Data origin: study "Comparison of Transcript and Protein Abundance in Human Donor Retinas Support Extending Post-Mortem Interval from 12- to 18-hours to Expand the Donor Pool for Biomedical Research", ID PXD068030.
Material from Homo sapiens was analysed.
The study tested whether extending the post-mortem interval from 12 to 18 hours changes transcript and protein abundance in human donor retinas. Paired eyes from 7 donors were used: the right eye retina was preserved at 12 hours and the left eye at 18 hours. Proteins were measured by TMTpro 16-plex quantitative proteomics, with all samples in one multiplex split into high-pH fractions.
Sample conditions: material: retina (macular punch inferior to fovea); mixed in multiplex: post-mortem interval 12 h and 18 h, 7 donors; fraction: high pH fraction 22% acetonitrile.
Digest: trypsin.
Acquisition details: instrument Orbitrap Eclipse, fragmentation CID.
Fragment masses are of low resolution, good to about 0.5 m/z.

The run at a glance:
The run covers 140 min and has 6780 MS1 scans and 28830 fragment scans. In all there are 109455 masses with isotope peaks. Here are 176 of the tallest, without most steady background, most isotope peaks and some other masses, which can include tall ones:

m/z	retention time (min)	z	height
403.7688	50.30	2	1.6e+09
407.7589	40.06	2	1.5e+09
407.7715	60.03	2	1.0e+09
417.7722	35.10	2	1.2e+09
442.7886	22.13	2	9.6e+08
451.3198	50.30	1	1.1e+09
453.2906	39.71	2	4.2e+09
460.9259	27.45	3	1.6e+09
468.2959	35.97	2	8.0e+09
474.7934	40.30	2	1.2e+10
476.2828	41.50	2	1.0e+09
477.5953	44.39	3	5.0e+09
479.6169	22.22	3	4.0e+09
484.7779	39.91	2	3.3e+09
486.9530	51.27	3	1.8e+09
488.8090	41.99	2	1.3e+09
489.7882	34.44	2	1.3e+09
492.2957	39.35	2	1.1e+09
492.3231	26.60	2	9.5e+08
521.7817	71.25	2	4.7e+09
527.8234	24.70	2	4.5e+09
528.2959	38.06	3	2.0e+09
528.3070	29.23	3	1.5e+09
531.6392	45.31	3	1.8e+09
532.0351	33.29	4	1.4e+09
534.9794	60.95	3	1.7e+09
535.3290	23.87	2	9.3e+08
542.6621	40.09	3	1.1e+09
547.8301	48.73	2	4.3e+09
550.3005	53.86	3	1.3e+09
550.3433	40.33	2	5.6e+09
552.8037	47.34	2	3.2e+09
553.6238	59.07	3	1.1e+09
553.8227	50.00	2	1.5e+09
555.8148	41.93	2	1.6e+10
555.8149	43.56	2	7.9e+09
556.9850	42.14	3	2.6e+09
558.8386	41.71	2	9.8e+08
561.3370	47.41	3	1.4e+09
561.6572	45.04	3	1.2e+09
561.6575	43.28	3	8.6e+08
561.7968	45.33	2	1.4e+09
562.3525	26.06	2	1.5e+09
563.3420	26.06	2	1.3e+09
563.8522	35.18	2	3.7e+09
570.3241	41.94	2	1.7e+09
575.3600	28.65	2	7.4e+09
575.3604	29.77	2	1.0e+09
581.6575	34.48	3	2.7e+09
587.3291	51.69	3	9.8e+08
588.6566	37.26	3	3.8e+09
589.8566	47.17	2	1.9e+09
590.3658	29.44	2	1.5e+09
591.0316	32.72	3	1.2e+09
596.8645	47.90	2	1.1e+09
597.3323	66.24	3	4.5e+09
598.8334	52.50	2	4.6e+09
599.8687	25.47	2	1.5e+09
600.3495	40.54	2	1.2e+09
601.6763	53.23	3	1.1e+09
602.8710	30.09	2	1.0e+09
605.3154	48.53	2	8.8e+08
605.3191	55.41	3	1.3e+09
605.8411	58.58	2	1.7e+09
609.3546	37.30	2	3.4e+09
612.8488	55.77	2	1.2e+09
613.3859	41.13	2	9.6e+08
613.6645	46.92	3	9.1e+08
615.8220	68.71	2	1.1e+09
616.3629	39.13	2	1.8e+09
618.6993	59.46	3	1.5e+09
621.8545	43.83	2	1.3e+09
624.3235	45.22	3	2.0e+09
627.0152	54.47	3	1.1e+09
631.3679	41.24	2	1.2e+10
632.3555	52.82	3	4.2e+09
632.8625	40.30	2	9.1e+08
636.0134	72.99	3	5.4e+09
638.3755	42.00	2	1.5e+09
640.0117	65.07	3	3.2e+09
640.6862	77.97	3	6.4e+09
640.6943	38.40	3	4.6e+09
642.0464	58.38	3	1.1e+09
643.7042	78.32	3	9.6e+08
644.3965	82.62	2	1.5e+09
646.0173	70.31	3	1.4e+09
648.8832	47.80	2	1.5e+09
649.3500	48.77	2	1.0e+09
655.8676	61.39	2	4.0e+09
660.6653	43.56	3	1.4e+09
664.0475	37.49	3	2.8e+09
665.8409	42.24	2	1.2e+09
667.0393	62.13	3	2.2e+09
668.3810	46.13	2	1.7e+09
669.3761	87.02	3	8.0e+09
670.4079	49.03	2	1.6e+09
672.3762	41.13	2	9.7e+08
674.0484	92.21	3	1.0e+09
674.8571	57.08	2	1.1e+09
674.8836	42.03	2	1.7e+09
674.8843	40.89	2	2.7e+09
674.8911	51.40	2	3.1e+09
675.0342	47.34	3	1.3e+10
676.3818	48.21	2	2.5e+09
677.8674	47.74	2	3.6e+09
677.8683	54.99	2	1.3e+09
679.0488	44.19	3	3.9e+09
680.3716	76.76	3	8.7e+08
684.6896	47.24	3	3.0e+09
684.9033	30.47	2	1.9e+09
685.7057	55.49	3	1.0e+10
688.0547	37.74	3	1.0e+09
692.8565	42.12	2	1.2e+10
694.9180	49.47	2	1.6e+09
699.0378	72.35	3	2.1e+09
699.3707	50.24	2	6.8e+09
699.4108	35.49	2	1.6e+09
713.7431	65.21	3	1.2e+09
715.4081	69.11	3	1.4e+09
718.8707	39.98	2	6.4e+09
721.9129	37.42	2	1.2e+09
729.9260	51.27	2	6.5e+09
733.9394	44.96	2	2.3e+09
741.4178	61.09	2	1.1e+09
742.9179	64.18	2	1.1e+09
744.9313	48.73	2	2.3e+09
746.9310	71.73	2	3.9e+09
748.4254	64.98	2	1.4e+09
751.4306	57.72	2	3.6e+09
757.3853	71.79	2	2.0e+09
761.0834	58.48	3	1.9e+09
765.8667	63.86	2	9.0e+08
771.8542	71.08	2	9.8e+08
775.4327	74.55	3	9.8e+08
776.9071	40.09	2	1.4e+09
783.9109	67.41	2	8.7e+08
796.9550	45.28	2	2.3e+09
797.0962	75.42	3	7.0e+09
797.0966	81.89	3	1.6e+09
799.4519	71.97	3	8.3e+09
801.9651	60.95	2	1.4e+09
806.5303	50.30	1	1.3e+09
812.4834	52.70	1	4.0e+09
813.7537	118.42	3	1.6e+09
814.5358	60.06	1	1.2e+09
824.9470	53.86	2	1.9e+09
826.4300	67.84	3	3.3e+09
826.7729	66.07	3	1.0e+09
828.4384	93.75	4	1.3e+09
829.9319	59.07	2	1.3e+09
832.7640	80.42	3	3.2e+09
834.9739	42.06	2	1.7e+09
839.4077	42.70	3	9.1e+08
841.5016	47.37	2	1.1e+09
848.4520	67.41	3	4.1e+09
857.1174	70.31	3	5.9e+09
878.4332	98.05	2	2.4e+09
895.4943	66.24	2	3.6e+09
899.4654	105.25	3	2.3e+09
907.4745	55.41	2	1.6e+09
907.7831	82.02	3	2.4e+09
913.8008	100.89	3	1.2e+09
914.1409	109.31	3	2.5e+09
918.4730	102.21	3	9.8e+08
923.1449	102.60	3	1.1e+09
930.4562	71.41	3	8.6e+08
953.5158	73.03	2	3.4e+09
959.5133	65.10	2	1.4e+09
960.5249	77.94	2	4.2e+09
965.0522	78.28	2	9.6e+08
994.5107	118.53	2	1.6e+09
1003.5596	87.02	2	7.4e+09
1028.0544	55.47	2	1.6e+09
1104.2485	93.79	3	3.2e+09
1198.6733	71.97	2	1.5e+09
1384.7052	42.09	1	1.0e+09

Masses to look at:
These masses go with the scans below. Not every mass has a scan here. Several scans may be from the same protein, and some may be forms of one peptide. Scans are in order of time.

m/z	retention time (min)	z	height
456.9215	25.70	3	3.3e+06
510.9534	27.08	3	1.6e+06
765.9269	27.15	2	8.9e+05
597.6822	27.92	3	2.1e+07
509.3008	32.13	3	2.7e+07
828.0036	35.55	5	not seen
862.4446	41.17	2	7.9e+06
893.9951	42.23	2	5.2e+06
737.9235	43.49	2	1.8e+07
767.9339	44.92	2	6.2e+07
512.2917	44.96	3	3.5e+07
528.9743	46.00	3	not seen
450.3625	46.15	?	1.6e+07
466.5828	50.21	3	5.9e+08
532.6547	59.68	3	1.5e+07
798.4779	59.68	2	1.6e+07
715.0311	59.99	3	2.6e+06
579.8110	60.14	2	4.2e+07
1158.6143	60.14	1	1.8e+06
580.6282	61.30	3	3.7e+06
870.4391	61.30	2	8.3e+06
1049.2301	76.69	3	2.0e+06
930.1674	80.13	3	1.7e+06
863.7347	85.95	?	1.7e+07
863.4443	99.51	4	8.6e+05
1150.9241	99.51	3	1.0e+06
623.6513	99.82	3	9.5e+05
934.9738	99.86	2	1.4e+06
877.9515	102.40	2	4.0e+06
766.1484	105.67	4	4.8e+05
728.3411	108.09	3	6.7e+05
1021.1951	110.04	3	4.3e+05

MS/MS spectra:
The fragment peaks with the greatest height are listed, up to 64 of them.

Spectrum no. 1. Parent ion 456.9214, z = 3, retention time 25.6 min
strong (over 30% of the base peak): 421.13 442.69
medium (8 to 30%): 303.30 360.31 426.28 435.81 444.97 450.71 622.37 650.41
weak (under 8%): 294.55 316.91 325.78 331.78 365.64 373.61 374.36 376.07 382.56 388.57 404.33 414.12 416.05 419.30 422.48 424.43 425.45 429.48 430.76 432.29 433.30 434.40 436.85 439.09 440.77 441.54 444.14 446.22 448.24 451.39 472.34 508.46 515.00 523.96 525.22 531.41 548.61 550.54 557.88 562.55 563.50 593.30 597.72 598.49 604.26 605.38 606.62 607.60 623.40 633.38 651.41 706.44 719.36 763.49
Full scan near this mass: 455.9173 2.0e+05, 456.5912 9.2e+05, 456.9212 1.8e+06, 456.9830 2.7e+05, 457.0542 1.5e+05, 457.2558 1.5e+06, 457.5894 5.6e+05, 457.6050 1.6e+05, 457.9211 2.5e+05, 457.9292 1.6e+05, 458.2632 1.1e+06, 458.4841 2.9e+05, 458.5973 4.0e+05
Top hit: [TMTpro]-R[Deamidated]MGPPVGGHR
Match probability: 85%
Protein: Heterogeneous nuclear ribonucleoprotein L (HNRNPL, P14866)
Assigned peaks:
* 303.30 = y9³⁺ or y6-NH3²⁺
* 360.31 = y7²⁺
* 426.28 = y4
* 434.40 = a1
* 525.22 = y5
* 593.30 = b2
* 622.37 = y6 or a3
* 650.41 = b3
* 651.41 = b3 isotope

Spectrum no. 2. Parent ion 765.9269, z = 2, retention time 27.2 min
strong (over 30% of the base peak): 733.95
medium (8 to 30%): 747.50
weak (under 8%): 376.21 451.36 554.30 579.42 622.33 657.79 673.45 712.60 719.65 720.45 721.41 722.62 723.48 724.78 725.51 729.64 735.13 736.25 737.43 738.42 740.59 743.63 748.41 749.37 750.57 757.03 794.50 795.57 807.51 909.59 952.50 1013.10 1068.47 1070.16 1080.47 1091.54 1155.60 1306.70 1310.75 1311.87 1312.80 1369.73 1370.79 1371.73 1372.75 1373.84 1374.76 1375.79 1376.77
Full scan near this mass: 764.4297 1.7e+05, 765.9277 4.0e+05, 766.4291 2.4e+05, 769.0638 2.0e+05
Top hit: [TMTpro]-AM[Oxidation]VDSQQK[TMTpro]
Match probability: 90%
Protein: Dystonin (DST, Q03001)
Assigned peaks:
* 451.36 = y1
* 579.42 = y2
* 737.43 = b4
* 738.42 = b4 isotope
* 757.03 = parent-H2O²⁺
* 794.50 = y4
* 795.57 = y4 isotope
* 1080.47 = b7

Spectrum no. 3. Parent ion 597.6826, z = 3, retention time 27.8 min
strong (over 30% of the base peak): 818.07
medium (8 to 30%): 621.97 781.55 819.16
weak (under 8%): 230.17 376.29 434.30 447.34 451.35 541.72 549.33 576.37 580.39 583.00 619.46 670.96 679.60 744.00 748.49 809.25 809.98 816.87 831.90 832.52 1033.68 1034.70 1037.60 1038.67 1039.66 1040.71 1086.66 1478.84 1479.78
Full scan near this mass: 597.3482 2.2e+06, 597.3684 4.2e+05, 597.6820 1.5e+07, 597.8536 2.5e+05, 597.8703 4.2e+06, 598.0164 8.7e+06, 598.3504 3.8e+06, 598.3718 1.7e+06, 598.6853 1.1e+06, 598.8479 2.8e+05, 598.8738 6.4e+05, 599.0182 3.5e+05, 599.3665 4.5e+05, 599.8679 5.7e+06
Top hit: [TMTpro]-EDTK[TMTpro]EEK[TMTpro]
Match probability: 90%
Protein: Serpin B3 (SERPINB3, P29508)
Assigned peaks:
* 549.33 = b2
* 621.97 = y5²⁺
* 679.60 = y6²⁺

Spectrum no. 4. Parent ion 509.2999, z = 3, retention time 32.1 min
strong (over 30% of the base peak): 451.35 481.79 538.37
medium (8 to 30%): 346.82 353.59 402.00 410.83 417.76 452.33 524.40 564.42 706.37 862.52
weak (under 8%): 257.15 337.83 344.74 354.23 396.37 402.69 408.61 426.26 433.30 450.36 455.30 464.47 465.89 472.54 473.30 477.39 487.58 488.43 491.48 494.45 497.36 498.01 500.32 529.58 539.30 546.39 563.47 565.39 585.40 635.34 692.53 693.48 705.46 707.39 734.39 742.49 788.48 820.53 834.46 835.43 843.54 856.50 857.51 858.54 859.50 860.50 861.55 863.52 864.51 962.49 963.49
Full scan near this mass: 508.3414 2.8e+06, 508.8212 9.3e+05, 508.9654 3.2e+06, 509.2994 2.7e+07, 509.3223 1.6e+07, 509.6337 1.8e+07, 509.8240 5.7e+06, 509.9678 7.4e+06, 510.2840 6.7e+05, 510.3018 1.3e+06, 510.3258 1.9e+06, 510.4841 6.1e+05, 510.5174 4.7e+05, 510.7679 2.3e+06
Top hit: [TMTpro]-DNTAQQIK[TMTpro]
Match probability: 98%
Protein: Serpin B3 (SERPINB3, P29508)
Assigned peaks:
* 344.74 = b4-H2O²⁺
* 346.82 = y3²⁺
* 353.59 = b4²⁺
* 410.83 = y4²⁺
* 417.76 = b5²⁺
* 433.30 = y1-H2O
* 451.35 = y1
* 452.33 = y1 isotope
* 481.79 = b6²⁺
* 538.37 = b7²⁺
* 546.39 = y2-H2O
* 564.42 = y2
* 565.39 = y2 isotope
* 635.34 = b3
* 692.53 = y3
* 693.48 = y3 isotope
* 706.37 = b4
* 707.39 = b4 isotope
* 820.53 = y4
* 834.46 = b5
* 835.43 = b5 isotope
* 962.49 = b6
* 963.49 = b6 isotope

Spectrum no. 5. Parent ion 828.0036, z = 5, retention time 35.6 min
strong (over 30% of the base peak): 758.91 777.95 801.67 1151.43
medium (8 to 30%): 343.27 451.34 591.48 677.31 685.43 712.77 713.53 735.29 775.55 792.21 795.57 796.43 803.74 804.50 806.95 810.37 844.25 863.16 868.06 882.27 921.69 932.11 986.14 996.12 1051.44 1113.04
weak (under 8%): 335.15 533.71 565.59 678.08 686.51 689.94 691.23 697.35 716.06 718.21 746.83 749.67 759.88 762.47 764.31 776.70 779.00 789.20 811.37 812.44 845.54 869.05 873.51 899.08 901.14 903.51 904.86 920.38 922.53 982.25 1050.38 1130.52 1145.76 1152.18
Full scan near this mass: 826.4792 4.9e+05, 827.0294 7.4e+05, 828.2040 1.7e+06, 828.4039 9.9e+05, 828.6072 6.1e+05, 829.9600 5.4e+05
Top hit: [TMTpro]-LK[TMTpro]TDN[Deamidated]AGDQHGGGGGGGGGAGAAGGGGGGENYDDPHK[TMTpro]
Match probability: 90%
Protein: Heterogeneous nuclear ribonucleoprotein L (HNRNPL, P14866)
Assigned peaks:
* 343.27 = y3²⁺
* 451.34 = y1
* 591.48 = b5²⁺
* 685.43 = y3
* 686.51 = y3 isotope
* 689.94 = y9²⁺
* 712.77 = b8²⁺
* 735.29 = b19³⁺
* 758.91 = b20³⁺
* 775.55 = y12²⁺
* 777.95 = b21³⁺
* 801.67 = b22³⁺
* 844.25 = b24³⁺
* 845.54 = b10²⁺
* 863.16 = b25³⁺
* 868.06 = y15²⁺
* 882.27 = b26³⁺
* 903.51 = y16²⁺
* 932.11 = y17²⁺
* 986.14 = y32³⁺
* 996.12 = y19²⁺
* 1113.04 = b33³⁺
* 1151.43 = b34³⁺

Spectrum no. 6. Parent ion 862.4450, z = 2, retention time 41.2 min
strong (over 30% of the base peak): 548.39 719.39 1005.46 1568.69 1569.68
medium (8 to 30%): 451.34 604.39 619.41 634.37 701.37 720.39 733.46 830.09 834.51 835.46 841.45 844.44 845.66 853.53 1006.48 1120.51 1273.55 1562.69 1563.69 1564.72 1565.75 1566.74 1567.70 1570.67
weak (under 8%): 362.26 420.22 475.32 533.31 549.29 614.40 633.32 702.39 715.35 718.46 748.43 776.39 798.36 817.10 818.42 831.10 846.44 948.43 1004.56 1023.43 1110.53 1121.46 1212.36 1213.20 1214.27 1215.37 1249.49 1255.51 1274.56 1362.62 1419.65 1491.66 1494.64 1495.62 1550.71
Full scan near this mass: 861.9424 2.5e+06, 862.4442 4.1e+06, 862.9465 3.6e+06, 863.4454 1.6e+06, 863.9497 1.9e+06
Top hit: [TMTpro]-GLEDGSC[Carbamidomethyl]SYK[TMTpro]
Match probability: 99%
Protein: Heterogeneous nuclear ribonucleoprotein L (HNRNPL, P14866)
Assigned peaks:
* 362.26 = b1
* 451.34 = y1
* 475.32 = b2
* 604.39 = b3
* 614.40 = y2
* 701.37 = y3 or b4-H2O
* 719.39 = b4
* 720.39 = b4 isotope
* 748.43 = a5
* 776.39 = b5
* 844.44 = y4-NH3
* 853.53 = parent-H2O²⁺
* 948.43 = y5
* 1005.46 = y6
* 1006.48 = y6 isotope
* 1023.43 = b7
* 1110.53 = b8
* 1120.51 = y7
* 1121.46 = y7 isotope
* 1249.49 = y8
* 1255.51 = b9-H2O
* 1273.55 = b9
* 1274.56 = b9 isotope
* 1362.62 = y9

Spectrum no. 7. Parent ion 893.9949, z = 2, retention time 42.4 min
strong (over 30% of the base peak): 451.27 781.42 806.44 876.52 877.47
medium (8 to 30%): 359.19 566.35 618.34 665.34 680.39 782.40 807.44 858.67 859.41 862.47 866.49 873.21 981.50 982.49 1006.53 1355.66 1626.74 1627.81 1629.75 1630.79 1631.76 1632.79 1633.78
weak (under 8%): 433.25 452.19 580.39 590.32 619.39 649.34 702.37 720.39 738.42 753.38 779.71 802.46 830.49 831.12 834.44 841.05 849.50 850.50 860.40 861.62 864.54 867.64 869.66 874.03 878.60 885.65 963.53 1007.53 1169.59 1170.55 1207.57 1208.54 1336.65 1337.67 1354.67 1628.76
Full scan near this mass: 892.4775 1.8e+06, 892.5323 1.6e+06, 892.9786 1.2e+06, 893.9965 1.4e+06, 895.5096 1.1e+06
Top hit: [TMTpro]-QGQYLSPEEK[TMTpro]
Match probability: 99%
Protein: Dystonin (DST, Q03001)
Assigned peaks:
* 451.27 = y1
* 452.19 = y1 isotope
* 580.39 = y2
* 590.32 = a3
* 618.34 = b3
* 619.39 = b3 isotope
* 649.34 = y8²⁺
* 753.38 = a4
* 781.42 = b4
* 782.40 = b4 isotope
* 806.44 = y4
* 807.44 = y4 isotope
* 866.49 = a5
* 876.52 = b5-H2O
* 877.47 = b5-NH3
* 878.60 = b5-NH3 isotope
* 963.53 = b6-H2O
* 981.50 = b6
* 982.49 = b6 isotope
* 1006.53 = y6
* 1007.53 = y6 isotope
* 1169.59 = y7
* 1207.57 = b8
* 1337.67 = y9-NH3
* 1354.67 = y9

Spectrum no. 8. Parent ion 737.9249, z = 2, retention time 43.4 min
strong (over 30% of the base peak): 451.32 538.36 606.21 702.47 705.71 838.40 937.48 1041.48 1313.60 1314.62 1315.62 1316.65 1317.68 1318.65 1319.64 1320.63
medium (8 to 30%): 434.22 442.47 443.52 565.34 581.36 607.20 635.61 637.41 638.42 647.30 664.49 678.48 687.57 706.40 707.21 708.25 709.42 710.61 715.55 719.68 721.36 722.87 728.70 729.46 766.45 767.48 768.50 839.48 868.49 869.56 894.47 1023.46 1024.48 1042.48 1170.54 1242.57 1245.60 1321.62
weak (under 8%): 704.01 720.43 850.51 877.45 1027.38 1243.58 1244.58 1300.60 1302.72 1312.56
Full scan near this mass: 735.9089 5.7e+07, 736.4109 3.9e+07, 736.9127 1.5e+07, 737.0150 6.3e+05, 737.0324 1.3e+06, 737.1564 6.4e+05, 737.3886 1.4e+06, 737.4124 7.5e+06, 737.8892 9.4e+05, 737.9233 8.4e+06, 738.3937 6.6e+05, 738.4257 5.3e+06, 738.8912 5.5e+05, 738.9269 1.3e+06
Top hit: [TMTpro]-EFQEVSK[TMTpro]
Match probability: 99%
Protein: Dystonin (DST, Q03001)
Assigned peaks:
* 434.22 = b1
* 451.32 = y1
* 538.36 = y2
* 581.36 = b2
* 637.41 = y3
* 638.42 = y3 isotope
* 709.42 = b3
* 710.61 = b3 isotope
* 766.45 = y4
* 838.40 = b4
* 839.48 = b4 isotope
* 877.45 = y5-NH3
* 894.47 = y5
* 937.48 = b5
* 1024.48 = b6
* 1041.48 = y6
* 1042.48 = y6 isotope

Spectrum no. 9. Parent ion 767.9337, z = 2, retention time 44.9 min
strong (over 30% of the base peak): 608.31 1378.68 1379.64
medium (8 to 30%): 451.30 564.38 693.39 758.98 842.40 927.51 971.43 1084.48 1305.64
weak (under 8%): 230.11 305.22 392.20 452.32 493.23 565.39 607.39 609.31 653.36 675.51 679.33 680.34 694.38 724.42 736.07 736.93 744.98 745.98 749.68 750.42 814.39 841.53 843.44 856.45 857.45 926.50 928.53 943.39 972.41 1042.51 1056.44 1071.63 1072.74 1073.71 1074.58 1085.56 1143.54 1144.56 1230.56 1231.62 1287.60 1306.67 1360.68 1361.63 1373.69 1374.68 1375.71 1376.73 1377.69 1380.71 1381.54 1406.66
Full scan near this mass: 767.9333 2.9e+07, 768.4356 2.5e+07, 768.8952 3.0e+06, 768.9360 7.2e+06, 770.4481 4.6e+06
Top hit: [TMTpro]-STDAYELK[TMTpro]
Match probability: 99%
Protein: Serpin B3 (SERPINB3, P29508) (or a close relative)
Assigned peaks:
* 392.20 = b1
* 451.30 = y1
* 452.32 = y1 isotope
* 493.23 = b2
* 564.38 = y2
* 565.39 = y2 isotope
* 608.31 = b3
* 609.31 = b3 isotope
* 679.33 = b4
* 680.34 = b4 isotope
* 693.39 = y3
* 694.38 = y3 isotope
* 758.98 = parent-H2O²⁺
* 842.40 = b5
* 843.44 = b5 isotope
* 856.45 = y4
* 857.45 = y4 isotope
* 927.51 = y5
* 928.53 = y5 isotope
* 971.43 = b6
* 972.41 = b6 isotope
* 1042.51 = y6
* 1084.48 = b7
* 1085.56 = b7 isotope
* 1143.54 = y7
* 1144.56 = y7 isotope

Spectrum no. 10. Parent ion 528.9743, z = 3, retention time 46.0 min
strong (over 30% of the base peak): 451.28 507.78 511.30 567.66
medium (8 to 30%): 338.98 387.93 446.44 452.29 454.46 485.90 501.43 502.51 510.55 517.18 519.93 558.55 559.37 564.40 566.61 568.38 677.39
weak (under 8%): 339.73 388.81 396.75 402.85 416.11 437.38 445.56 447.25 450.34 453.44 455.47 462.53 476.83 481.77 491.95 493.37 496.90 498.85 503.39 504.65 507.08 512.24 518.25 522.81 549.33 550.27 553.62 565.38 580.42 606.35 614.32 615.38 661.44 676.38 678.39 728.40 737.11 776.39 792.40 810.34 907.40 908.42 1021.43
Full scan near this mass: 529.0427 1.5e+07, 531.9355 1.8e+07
Top hit: [TMTpro]-TSLADDNLK[TMTpro]
Match probability: 99%
Protein: Dystonin (DST, Q03001)
Assigned peaks:
* 387.93 = b5-H2O²⁺
* 451.28 = y1
* 452.29 = y1 isotope
* 454.46 = b6²⁺
* 493.37 = b2
* 502.51 = b7-H2O²⁺
* 511.30 = b7²⁺
* 564.40 = y2
* 565.38 = y2 isotope
* 567.66 = b8²⁺
* 606.35 = b3
* 661.44 = y3-NH3
* 677.39 = b4
* 792.40 = b5
* 907.40 = b6
* 908.42 = y5
* 1021.43 = b7

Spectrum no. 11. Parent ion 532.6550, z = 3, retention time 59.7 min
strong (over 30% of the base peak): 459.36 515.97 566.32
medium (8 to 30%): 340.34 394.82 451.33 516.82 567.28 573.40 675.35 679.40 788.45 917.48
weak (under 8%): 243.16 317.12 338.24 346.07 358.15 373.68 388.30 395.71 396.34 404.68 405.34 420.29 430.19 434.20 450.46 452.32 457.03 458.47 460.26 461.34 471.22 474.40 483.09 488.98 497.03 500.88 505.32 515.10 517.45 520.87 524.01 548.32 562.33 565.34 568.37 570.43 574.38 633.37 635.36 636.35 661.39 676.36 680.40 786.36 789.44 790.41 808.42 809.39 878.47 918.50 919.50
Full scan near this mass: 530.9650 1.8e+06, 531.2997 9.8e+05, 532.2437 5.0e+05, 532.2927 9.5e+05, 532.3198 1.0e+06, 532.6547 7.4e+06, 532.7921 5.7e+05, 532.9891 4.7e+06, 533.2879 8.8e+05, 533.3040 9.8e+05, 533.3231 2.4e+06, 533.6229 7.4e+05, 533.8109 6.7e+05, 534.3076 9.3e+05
Top hit: [TMTpro]-EQIIELDK[TMTpro]
Match probability: 99%
Protein: Dystonin (DST, Q03001)
Assigned peaks:
* 340.34 = y3²⁺
* 394.82 = b4²⁺
* 404.68 = y4²⁺
* 451.33 = y1
* 459.36 = b5²⁺
* 461.34 = y5²⁺
* 515.97 = b6²⁺
* 548.32 = y2-H2O
* 566.32 = y2
* 567.28 = y2 isotope
* 573.40 = b7²⁺
* 661.39 = y3-H2O
* 675.35 = b3
* 676.36 = b3 isotope
* 679.40 = y3
* 680.40 = y3 isotope
* 788.45 = b4
* 789.44 = b4 isotope
* 808.42 = y4
* 809.39 = y4 isotope
* 917.48 = b5
* 918.50 = b5 isotope

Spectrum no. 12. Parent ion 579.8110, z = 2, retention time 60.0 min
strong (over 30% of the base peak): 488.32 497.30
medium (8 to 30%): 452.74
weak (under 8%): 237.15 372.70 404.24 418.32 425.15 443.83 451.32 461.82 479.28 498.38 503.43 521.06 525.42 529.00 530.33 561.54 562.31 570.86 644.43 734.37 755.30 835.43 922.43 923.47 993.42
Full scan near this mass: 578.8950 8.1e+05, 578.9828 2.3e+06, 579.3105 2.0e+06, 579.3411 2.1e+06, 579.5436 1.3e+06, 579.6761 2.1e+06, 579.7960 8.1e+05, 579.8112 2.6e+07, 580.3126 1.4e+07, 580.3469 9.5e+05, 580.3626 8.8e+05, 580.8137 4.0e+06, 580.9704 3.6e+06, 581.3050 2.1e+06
Top hit: [TMTpro]-VVAC[Carbamidomethyl]TSAF
Match probability: 90%
Protein: Flavin reductase (NADPH) (BLVRB, P30043)
Assigned peaks:
* 404.24 = b1
* 570.86 = parent-H2O²⁺
* 734.37 = b4
* 835.43 = b5
* 922.43 = b6
* 923.47 = b6 isotope

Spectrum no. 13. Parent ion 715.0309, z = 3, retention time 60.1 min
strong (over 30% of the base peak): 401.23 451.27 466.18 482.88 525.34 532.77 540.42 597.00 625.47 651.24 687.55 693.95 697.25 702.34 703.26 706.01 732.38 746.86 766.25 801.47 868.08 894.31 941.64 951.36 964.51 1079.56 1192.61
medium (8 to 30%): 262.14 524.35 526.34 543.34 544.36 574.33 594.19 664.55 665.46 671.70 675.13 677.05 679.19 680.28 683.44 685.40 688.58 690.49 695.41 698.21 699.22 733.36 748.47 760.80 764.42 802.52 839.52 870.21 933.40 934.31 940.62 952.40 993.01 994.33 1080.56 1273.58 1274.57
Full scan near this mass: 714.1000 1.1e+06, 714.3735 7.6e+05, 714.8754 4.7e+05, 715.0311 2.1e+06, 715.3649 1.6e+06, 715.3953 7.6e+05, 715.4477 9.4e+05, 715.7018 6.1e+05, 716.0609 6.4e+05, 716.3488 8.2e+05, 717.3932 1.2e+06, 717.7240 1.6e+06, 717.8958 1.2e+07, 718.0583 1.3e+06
Top hit: [TMTpro]-GVIQVYDLGQDGQGM[Oxidation]SR
Match probability: 99%
Protein: Nuclear pore complex protein Nup155 (NUP155, O75694)
Assigned peaks:
* 262.14 = y2
* 466.18 = y4
* 532.77 = y10²⁺
* 574.33 = b3
* 594.19 = y5
* 597.00 = b8²⁺
* 625.47 = b9²⁺
* 651.24 = y6
* 671.70 = y12²⁺
* 685.40 = b4-NH3
* 702.34 = b4
* 746.86 = b11²⁺
* 766.25 = y7
* 801.47 = b5
* 802.52 = b5 isotope
* 839.52 = b13²⁺
* 868.08 = b14²⁺
* 894.31 = y8
* 934.31 = y9-NH3
* 941.64 = b15²⁺
* 951.36 = y9
* 952.40 = y9 isotope
* 964.51 = b6
* 1079.56 = b7
* 1080.56 = b7 isotope
* 1192.61 = b8

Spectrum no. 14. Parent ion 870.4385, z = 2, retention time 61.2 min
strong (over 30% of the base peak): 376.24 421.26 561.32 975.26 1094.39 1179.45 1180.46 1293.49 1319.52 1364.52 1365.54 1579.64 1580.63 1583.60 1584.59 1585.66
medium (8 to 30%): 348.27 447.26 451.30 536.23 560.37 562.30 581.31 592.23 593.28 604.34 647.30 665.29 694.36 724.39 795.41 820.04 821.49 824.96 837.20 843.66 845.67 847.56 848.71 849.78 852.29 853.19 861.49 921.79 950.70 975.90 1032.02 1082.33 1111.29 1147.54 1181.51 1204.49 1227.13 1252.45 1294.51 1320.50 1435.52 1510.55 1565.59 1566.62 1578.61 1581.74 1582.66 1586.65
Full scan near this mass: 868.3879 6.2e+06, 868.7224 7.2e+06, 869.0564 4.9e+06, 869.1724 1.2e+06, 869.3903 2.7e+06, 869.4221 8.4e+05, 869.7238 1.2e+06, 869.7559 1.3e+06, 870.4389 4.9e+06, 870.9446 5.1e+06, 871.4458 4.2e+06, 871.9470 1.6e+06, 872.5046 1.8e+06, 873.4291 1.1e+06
Top hit: [TMTpro]-AANPGC[Carbamidomethyl]SLEDFVR
Match probability: 99%
Protein: Rab3 GTPase-activating protein catalytic subunit (RAB3GAP1, Q15042)
Assigned peaks:
* 348.27 = a1
* 376.24 = b1
* 421.26 = y3
* 447.26 = b2
* 536.23 = y4
* 561.32 = b3
* 562.30 = b3 isotope
* 647.30 = y11²⁺ or y5-H2O
* 665.29 = y5
* 861.49 = parent-H2O²⁺
* 1082.33 = y9
* 1179.45 = y10
* 1180.46 = y10 isotope
* 1204.49 = b9
* 1293.49 = y11
* 1294.51 = y11 isotope
* 1319.52 = b10
* 1320.50 = b10 isotope
* 1364.52 = y12
* 1365.54 = y12 isotope
* 1565.59 = b12
* 1566.62 = b12 isotope

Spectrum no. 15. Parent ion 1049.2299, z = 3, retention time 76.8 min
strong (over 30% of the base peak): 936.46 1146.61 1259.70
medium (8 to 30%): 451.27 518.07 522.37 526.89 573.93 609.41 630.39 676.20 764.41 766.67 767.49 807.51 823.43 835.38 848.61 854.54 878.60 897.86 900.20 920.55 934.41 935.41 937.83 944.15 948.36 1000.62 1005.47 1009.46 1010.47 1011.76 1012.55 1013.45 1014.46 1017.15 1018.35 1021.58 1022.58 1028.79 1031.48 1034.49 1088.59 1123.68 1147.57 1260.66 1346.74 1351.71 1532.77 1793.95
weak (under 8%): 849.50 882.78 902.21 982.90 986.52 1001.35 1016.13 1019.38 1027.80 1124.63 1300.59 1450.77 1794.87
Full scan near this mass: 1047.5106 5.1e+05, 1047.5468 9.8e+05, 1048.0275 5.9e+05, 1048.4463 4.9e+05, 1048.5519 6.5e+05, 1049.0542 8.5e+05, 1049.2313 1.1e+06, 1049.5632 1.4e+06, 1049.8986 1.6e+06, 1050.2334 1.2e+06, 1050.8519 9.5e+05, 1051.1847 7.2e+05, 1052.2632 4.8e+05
Top hit: [TMTpro]-VQETGDIVISN[Deamidated]AYVDLAPTSGTSAK[TMTpro]
Match probability: 90%
Protein: Peroxisomal multifunctional enzyme type 2 (HSD17B4, P51659)
Assigned peaks:
* 451.27 = y1
* 522.37 = y2
* 526.89 = y8²⁺
* 573.93 = b8²⁺
* 609.41 = y3
* 630.39 = b9²⁺
* 767.49 = y5
* 807.51 = y13²⁺
* 848.61 = b13²⁺
* 854.54 = y6
* 897.86 = b14²⁺
* 934.41 = b6
* 935.41 = b6 isotope
* 944.15 = y16²⁺
* 1000.62 = y17²⁺
* 1034.49 = y8-H2O
* 1123.68 = y9
* 1124.63 = y9 isotope
* 1146.61 = b8 or b19²⁺
* 1259.70 = b9
* 1260.66 = b9 isotope
* 1346.74 = b10
* 1351.71 = y11
* 1450.77 = y12
* 1532.77 = b12

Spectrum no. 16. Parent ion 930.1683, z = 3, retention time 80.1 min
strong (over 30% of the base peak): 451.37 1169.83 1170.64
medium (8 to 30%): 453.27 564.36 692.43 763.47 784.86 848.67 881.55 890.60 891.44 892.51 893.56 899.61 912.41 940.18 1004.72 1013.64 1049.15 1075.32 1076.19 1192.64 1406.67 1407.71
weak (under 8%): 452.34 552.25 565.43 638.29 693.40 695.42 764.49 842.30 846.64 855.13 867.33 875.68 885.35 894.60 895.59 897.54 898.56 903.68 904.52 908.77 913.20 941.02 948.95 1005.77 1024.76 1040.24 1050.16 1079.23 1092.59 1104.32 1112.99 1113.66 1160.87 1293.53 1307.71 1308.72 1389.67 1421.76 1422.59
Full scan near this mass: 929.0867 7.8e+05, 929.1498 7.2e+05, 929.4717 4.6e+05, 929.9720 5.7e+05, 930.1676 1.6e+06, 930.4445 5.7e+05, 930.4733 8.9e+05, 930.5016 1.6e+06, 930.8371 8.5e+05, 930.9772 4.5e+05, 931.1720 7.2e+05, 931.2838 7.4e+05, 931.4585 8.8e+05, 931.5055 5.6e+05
Top hit: [TMTpro]-LEESSN[Deamidated]NLTQFQTVEAQLK[TMTpro]
Match probability: 40%
Alternative assignments: [TMTpro]-LEESSNN[Deamidated]LTQFQTVEAQLK[TMTpro] (35%)
Protein: Dystonin (DST, Q03001), if the peptide is right
Assigned peaks (top candidate):
* 451.37 = y1
* 452.34 = y1 isotope
* 564.36 = y2
* 565.43 = y2 isotope
* 638.29 = b9-H2O²⁺
* 692.43 = y3
* 693.40 = y3 isotope
* 763.47 = y4
* 764.49 = y4 isotope
* 784.86 = b11²⁺
* 890.60 = b13-H2O²⁺
* 892.51 = y5
* 893.56 = y5 isotope
* 899.61 = b13²⁺
* 912.41 = y13²⁺
* 940.18 = b14-H2O²⁺
* 948.95 = b14²⁺
* 1004.72 = y15-H2O²⁺ or b15-H2O²⁺
* 1013.64 = y15²⁺ or b15²⁺
* 1049.15 = b16²⁺
* 1092.59 = y7
* 1169.83 = b18²⁺
* 1192.64 = b8
* 1293.53 = b9
* 1421.76 = b10
* 1422.59 = b10 isotope

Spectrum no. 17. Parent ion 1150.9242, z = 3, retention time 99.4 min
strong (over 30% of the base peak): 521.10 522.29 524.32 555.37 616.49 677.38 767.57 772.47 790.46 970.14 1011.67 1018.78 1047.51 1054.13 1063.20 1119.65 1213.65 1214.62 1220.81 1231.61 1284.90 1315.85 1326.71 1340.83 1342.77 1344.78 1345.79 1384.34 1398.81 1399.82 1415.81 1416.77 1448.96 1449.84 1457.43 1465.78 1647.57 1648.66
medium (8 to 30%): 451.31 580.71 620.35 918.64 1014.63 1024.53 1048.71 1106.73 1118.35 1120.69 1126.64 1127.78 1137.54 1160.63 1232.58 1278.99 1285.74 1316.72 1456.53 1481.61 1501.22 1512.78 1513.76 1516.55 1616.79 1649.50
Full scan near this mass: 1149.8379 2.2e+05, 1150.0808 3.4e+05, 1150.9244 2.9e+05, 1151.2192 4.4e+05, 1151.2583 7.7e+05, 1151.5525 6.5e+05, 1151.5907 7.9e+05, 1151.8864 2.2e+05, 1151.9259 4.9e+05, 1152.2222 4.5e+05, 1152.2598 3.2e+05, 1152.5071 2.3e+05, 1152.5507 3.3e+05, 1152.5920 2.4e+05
Top hit: [TMTpro]-DAEGLQELALAPC[Carbamidomethyl]HEWLSDEDLVPVLAR
Match probability: 99%
Protein: F-box/LRR-repeat protein 15 (FBXL15, Q9H469)
Assigned peaks:
* 555.37 = y5
* 620.35 = b3
* 677.38 = b4
* 767.57 = y7
* 772.47 = b5-H2O
* 790.46 = b5
* 918.64 = b6
* 970.14 = y16²⁺ or b15²⁺
* 1011.67 = y9
* 1018.78 = y17²⁺
* 1047.51 = b7
* 1048.71 = b7 isotope
* 1054.13 = y18²⁺
* 1063.20 = b16²⁺
* 1119.65 = b17²⁺
* 1126.64 = y10
* 1127.78 = y10 isotope
* 1137.54 = y20-NH3²⁺ or y20-H2O²⁺
* 1160.63 = b8
* 1213.65 = y11
* 1214.62 = y11 isotope
* 1220.81 = b19²⁺
* 1231.61 = b9
* 1232.58 = b9 isotope
* 1326.71 = y12
* 1342.77 = b21²⁺
* 1344.78 = b10
* 1345.79 = b10 isotope
* 1415.81 = b11
* 1416.77 = b11 isotope
* 1448.96 = b23²⁺
* 1512.78 = y13
* 1513.76 = y13 isotope
* 1516.55 = y27²⁺

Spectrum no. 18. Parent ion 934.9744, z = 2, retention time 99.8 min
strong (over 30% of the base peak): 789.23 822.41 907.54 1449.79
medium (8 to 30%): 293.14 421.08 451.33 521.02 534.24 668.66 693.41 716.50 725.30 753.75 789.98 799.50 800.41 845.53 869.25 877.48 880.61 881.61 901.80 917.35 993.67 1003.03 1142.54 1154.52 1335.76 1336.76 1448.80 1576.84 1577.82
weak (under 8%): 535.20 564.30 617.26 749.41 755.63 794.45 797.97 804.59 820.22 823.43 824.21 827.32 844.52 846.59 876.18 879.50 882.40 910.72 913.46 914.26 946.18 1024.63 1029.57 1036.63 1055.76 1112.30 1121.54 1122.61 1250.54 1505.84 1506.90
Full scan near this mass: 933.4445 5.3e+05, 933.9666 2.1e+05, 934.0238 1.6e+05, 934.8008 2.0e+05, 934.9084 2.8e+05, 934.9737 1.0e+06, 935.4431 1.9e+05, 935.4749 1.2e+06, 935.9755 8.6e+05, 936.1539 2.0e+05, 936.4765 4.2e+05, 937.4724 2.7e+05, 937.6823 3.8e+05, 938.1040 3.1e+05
Top hit: [TMTpro]-QALVEFEDVLGAC[Carbamidomethyl]N
Match probability: 99%
Protein: Heterogeneous nuclear ribonucleoprotein L (HNRNPL, P14866)
Assigned peaks:
* 293.14 = y2
* 421.08 = y4
* 534.24 = y5
* 535.20 = y5 isotope
* 617.26 = b3
* 716.50 = b4
* 845.53 = b5
* 846.59 = b5 isotope
* 877.48 = y8
* 1121.54 = b7
* 1335.76 = b9
* 1448.80 = b10
* 1449.79 = b10 isotope
* 1505.84 = b11
* 1576.84 = b12
* 1577.82 = b12 isotope

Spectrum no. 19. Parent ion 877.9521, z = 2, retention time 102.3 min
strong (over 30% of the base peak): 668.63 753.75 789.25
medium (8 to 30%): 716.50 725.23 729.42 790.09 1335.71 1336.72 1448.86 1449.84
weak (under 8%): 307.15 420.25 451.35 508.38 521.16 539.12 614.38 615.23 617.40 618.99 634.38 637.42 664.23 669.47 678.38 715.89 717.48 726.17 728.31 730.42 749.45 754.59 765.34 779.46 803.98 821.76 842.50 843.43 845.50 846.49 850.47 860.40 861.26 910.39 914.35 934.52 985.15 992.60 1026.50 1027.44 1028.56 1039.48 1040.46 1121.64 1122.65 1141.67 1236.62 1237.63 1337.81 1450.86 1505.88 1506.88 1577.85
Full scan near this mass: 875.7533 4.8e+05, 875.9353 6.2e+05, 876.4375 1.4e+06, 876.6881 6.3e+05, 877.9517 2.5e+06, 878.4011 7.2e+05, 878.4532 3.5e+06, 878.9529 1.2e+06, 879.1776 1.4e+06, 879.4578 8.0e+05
Against scan 18, the neutral mass is about 114.04 Da lighter. Shared peaks include that scan's b3, b4, b5, b7, b9, b10 and b11. Shifted by that mass: that scan's y4 to 307.15 (y3 here), y5 to 420.25 (y4 here).
Top hit: [TMTpro]-QALVEFEDVLGAC[Carbamidomethyl]
Match probability: 90%
Protein: Heterogeneous nuclear ribonucleoprotein L (HNRNPL, P14866)
Assigned peaks:
* 307.15 = y3
* 420.25 = y4
* 617.40 = b3
* 634.38 = y6
* 716.50 = b4
* 717.48 = b4 isotope
* 845.50 = b5
* 846.49 = b5 isotope
* 910.39 = y8
* 992.60 = b6
* 1039.48 = y9
* 1121.64 = b7
* 1122.65 = b7 isotope
* 1236.62 = b8
* 1237.63 = b8 isotope
* 1335.71 = b9
* 1448.86 = b10
* 1505.88 = b11

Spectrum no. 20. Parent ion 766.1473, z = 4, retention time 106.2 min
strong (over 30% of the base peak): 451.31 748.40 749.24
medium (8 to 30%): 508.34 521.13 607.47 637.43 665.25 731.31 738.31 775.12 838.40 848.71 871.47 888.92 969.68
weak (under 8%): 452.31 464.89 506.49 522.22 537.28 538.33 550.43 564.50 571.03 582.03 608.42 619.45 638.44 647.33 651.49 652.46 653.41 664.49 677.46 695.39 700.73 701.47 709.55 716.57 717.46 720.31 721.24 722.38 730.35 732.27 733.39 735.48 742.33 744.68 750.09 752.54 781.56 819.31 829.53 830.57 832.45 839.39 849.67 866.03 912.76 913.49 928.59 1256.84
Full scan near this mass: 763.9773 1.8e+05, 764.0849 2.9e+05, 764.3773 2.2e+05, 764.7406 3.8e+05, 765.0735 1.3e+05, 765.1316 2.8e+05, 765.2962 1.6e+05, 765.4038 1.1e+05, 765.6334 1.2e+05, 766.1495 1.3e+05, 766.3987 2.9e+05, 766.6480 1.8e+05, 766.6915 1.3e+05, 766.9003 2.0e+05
Top hit: [TMTpro]-NAPLEVTEENFFEIC[Carbamidomethyl]DELGVK[TMTpro]
Match probability: 99%
Protein: Heterogeneous nuclear ribonucleoprotein L (HNRNPL, P14866)
Assigned peaks:
* 451.31 = y1
* 452.31 = y1 isotope
* 550.43 = y2
* 607.47 = y3
* 608.42 = y3 isotope
* 748.40 = y10-H2O²⁺
* 775.12 = b11²⁺
* 829.53 = b5
* 848.71 = b12²⁺
* 928.59 = b6
* 969.68 = b14²⁺

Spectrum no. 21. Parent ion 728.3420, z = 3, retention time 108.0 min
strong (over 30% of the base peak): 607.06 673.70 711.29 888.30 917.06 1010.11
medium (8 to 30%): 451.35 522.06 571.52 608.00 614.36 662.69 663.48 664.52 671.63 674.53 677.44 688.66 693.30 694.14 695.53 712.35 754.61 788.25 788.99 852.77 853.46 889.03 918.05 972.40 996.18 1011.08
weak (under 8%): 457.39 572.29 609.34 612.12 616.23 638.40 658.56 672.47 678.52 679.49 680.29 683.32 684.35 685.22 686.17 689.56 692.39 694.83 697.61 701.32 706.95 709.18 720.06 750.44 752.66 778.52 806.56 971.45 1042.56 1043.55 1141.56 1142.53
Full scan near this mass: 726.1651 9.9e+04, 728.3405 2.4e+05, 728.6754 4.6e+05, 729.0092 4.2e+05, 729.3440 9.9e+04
Top hit: [TMTpro]-DGC[Carbamidomethyl]LYEVAYQAEAGWF
Match probability: 75%
Protein: Nuclear pore complex protein Nup155 (NUP155, O75694), if the peptide is right
Assigned peaks:
* 607.06 = b8²⁺
* 680.29 = y6
* 688.66 = b9²⁺
* 750.44 = b4
* 788.25 = b11²⁺
* 852.77 = b12²⁺
* 888.30 = b13²⁺
* 971.45 = y8

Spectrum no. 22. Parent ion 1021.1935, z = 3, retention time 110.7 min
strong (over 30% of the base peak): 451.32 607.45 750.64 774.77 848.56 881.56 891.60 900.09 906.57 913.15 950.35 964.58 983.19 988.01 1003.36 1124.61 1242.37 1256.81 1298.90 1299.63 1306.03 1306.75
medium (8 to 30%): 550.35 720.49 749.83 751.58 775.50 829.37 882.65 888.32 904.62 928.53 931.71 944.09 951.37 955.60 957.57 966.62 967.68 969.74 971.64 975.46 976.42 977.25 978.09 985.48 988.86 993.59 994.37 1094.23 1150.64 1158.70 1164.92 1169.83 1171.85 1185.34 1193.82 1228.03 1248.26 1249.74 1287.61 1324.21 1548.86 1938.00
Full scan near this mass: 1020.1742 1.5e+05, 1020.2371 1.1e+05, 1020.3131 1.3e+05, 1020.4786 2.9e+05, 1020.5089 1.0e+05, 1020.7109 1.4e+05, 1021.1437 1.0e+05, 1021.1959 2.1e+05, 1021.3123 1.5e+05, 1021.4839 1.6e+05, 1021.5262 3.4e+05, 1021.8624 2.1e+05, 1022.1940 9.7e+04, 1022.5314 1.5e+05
Same neutral mass as scan 20, at another charge, but 4 min later. Shared peaks include scan 20's b5, b6, b11²⁺, b12²⁺, b14²⁺, y1, y2 and y3.
Top hit: [TMTpro]-NAPLEVTEENFFEIC[Carbamidomethyl]DELGVK[TMTpro]
Match probability: 99%
Protein: Heterogeneous nuclear ribonucleoprotein L (HNRNPL, P14866)
Assigned peaks:
* 451.32 = y1
* 550.35 = y2
* 607.45 = y3
* 720.49 = y4
* 774.77 = b11²⁺
* 829.37 = b5
* 848.56 = b12²⁺
* 888.32 = y12²⁺
* 913.15 = b13²⁺
* 928.53 = b6
* 964.58 = y6
* 969.74 = b14²⁺
* 1124.61 = y7
* 1158.70 = b8
* 1171.85 = b17²⁺
* 1228.03 = b18²⁺
* 1256.81 = b19²⁺
* 1287.61 = b9
* 1306.03 = b20²⁺
* 1548.86 = b11
* 1938.00 = b14

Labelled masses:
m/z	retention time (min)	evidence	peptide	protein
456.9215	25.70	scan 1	[TMTpro]-R[Deamidated]MGPPVGGHR	HNRNPL
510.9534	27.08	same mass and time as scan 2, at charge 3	[TMTpro]-AM[Oxidation]VDSQQK[TMTpro]	DST
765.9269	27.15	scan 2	[TMTpro]-AM[Oxidation]VDSQQK[TMTpro]	DST
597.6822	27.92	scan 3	[TMTpro]-EDTK[TMTpro]EEK[TMTpro]	SERPINB3
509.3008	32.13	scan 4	[TMTpro]-DNTAQQIK[TMTpro]	SERPINB3
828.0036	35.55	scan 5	[TMTpro]-LK[TMTpro]TDN[Deamidated]AGDQHGGGGGGGGGAGAAGGGGGGENYDDPHK[TMTpro]	HNRNPL
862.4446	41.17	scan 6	[TMTpro]-GLEDGSC[Carbamidomethyl]SYK[TMTpro]	HNRNPL
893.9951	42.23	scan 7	[TMTpro]-QGQYLSPEEK[TMTpro]	DST
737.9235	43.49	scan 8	[TMTpro]-EFQEVSK[TMTpro]	DST
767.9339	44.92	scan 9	[TMTpro]-STDAYELK[TMTpro]	SERPINB3 (or a close relative)
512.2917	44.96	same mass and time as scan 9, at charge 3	[TMTpro]-STDAYELK[TMTpro]	SERPINB3 (or a close relative)
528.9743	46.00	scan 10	[TMTpro]-TSLADDNLK[TMTpro]	DST
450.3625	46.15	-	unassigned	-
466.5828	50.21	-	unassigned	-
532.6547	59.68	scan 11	[TMTpro]-EQIIELDK[TMTpro]	DST
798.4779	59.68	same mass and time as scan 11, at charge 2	[TMTpro]-EQIIELDK[TMTpro]	DST
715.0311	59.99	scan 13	[TMTpro]-GVIQVYDLGQDGQGM[Oxidation]SR	NUP155
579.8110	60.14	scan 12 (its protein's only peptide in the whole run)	[TMTpro]-VVAC[Carbamidomethyl]TSAF	BLVRB (rests on one peptide)
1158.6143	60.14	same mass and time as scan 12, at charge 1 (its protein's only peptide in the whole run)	[TMTpro]-VVAC[Carbamidomethyl]TSAF	BLVRB (rests on one peptide)
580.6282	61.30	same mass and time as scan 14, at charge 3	[TMTpro]-AANPGC[Carbamidomethyl]SLEDFVR	RAB3GAP1
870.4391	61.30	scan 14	[TMTpro]-AANPGC[Carbamidomethyl]SLEDFVR	RAB3GAP1
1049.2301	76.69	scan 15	[TMTpro]-VQETGDIVISN[Deamidated]AYVDLAPTSGTSAK[TMTpro]	HSD17B4
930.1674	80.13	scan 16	[TMTpro]-LEESSN[Deamidated]NLTQFQTVEAQLK[TMTpro] (only a guess)	DST, if the peptide is right
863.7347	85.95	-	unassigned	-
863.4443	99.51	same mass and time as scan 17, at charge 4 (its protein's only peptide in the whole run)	[TMTpro]-DAEGLQELALAPC[Carbamidomethyl]HEWLSDEDLVPVLAR	FBXL15 (rests on one peptide)
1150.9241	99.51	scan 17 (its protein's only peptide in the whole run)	[TMTpro]-DAEGLQELALAPC[Carbamidomethyl]HEWLSDEDLVPVLAR	FBXL15 (rests on one peptide)
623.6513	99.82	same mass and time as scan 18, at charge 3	[TMTpro]-QALVEFEDVLGAC[Carbamidomethyl]N	HNRNPL
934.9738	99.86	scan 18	[TMTpro]-QALVEFEDVLGAC[Carbamidomethyl]N	HNRNPL
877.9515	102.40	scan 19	[TMTpro]-QALVEFEDVLGAC[Carbamidomethyl]	HNRNPL
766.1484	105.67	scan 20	[TMTpro]-NAPLEVTEENFFEIC[Carbamidomethyl]DELGVK[TMTpro]	HNRNPL
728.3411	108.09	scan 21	[TMTpro]-DGC[Carbamidomethyl]LYEVAYQAEAGWF (uncertain)	NUP155, if the peptide is right
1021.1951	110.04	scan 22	[TMTpro]-NAPLEVTEENFFEIC[Carbamidomethyl]DELGVK[TMTpro]	HNRNPL

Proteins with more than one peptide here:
- Scans 1, 5, 6, 18, 19, 20 and 22: 6 peptides of Heterogeneous nuclear ribonucleoprotein L (HNRNPL, P14866). These scans cover residues 61-97, 139-152, 344-353, 466-475 and 507-527 of its 589 residues.
- Scans 2, 7, 8, 10 and 11: 5 peptides of Dystonin (DST, Q03001). These scans cover residues 1374-1381, 3881-3890, 5066-5072, 6650-6657 and 6775-6783 of its 7570 residues. Scan 16 may belong here too.
- Scans 3, 4 and 9: 3 peptides of Serpin B3 (SERPINB3, P29508). These scans cover residues 47-54, 95-102 and 193-199 of its 390 residues. 1 of the peptides could also come from a close relative.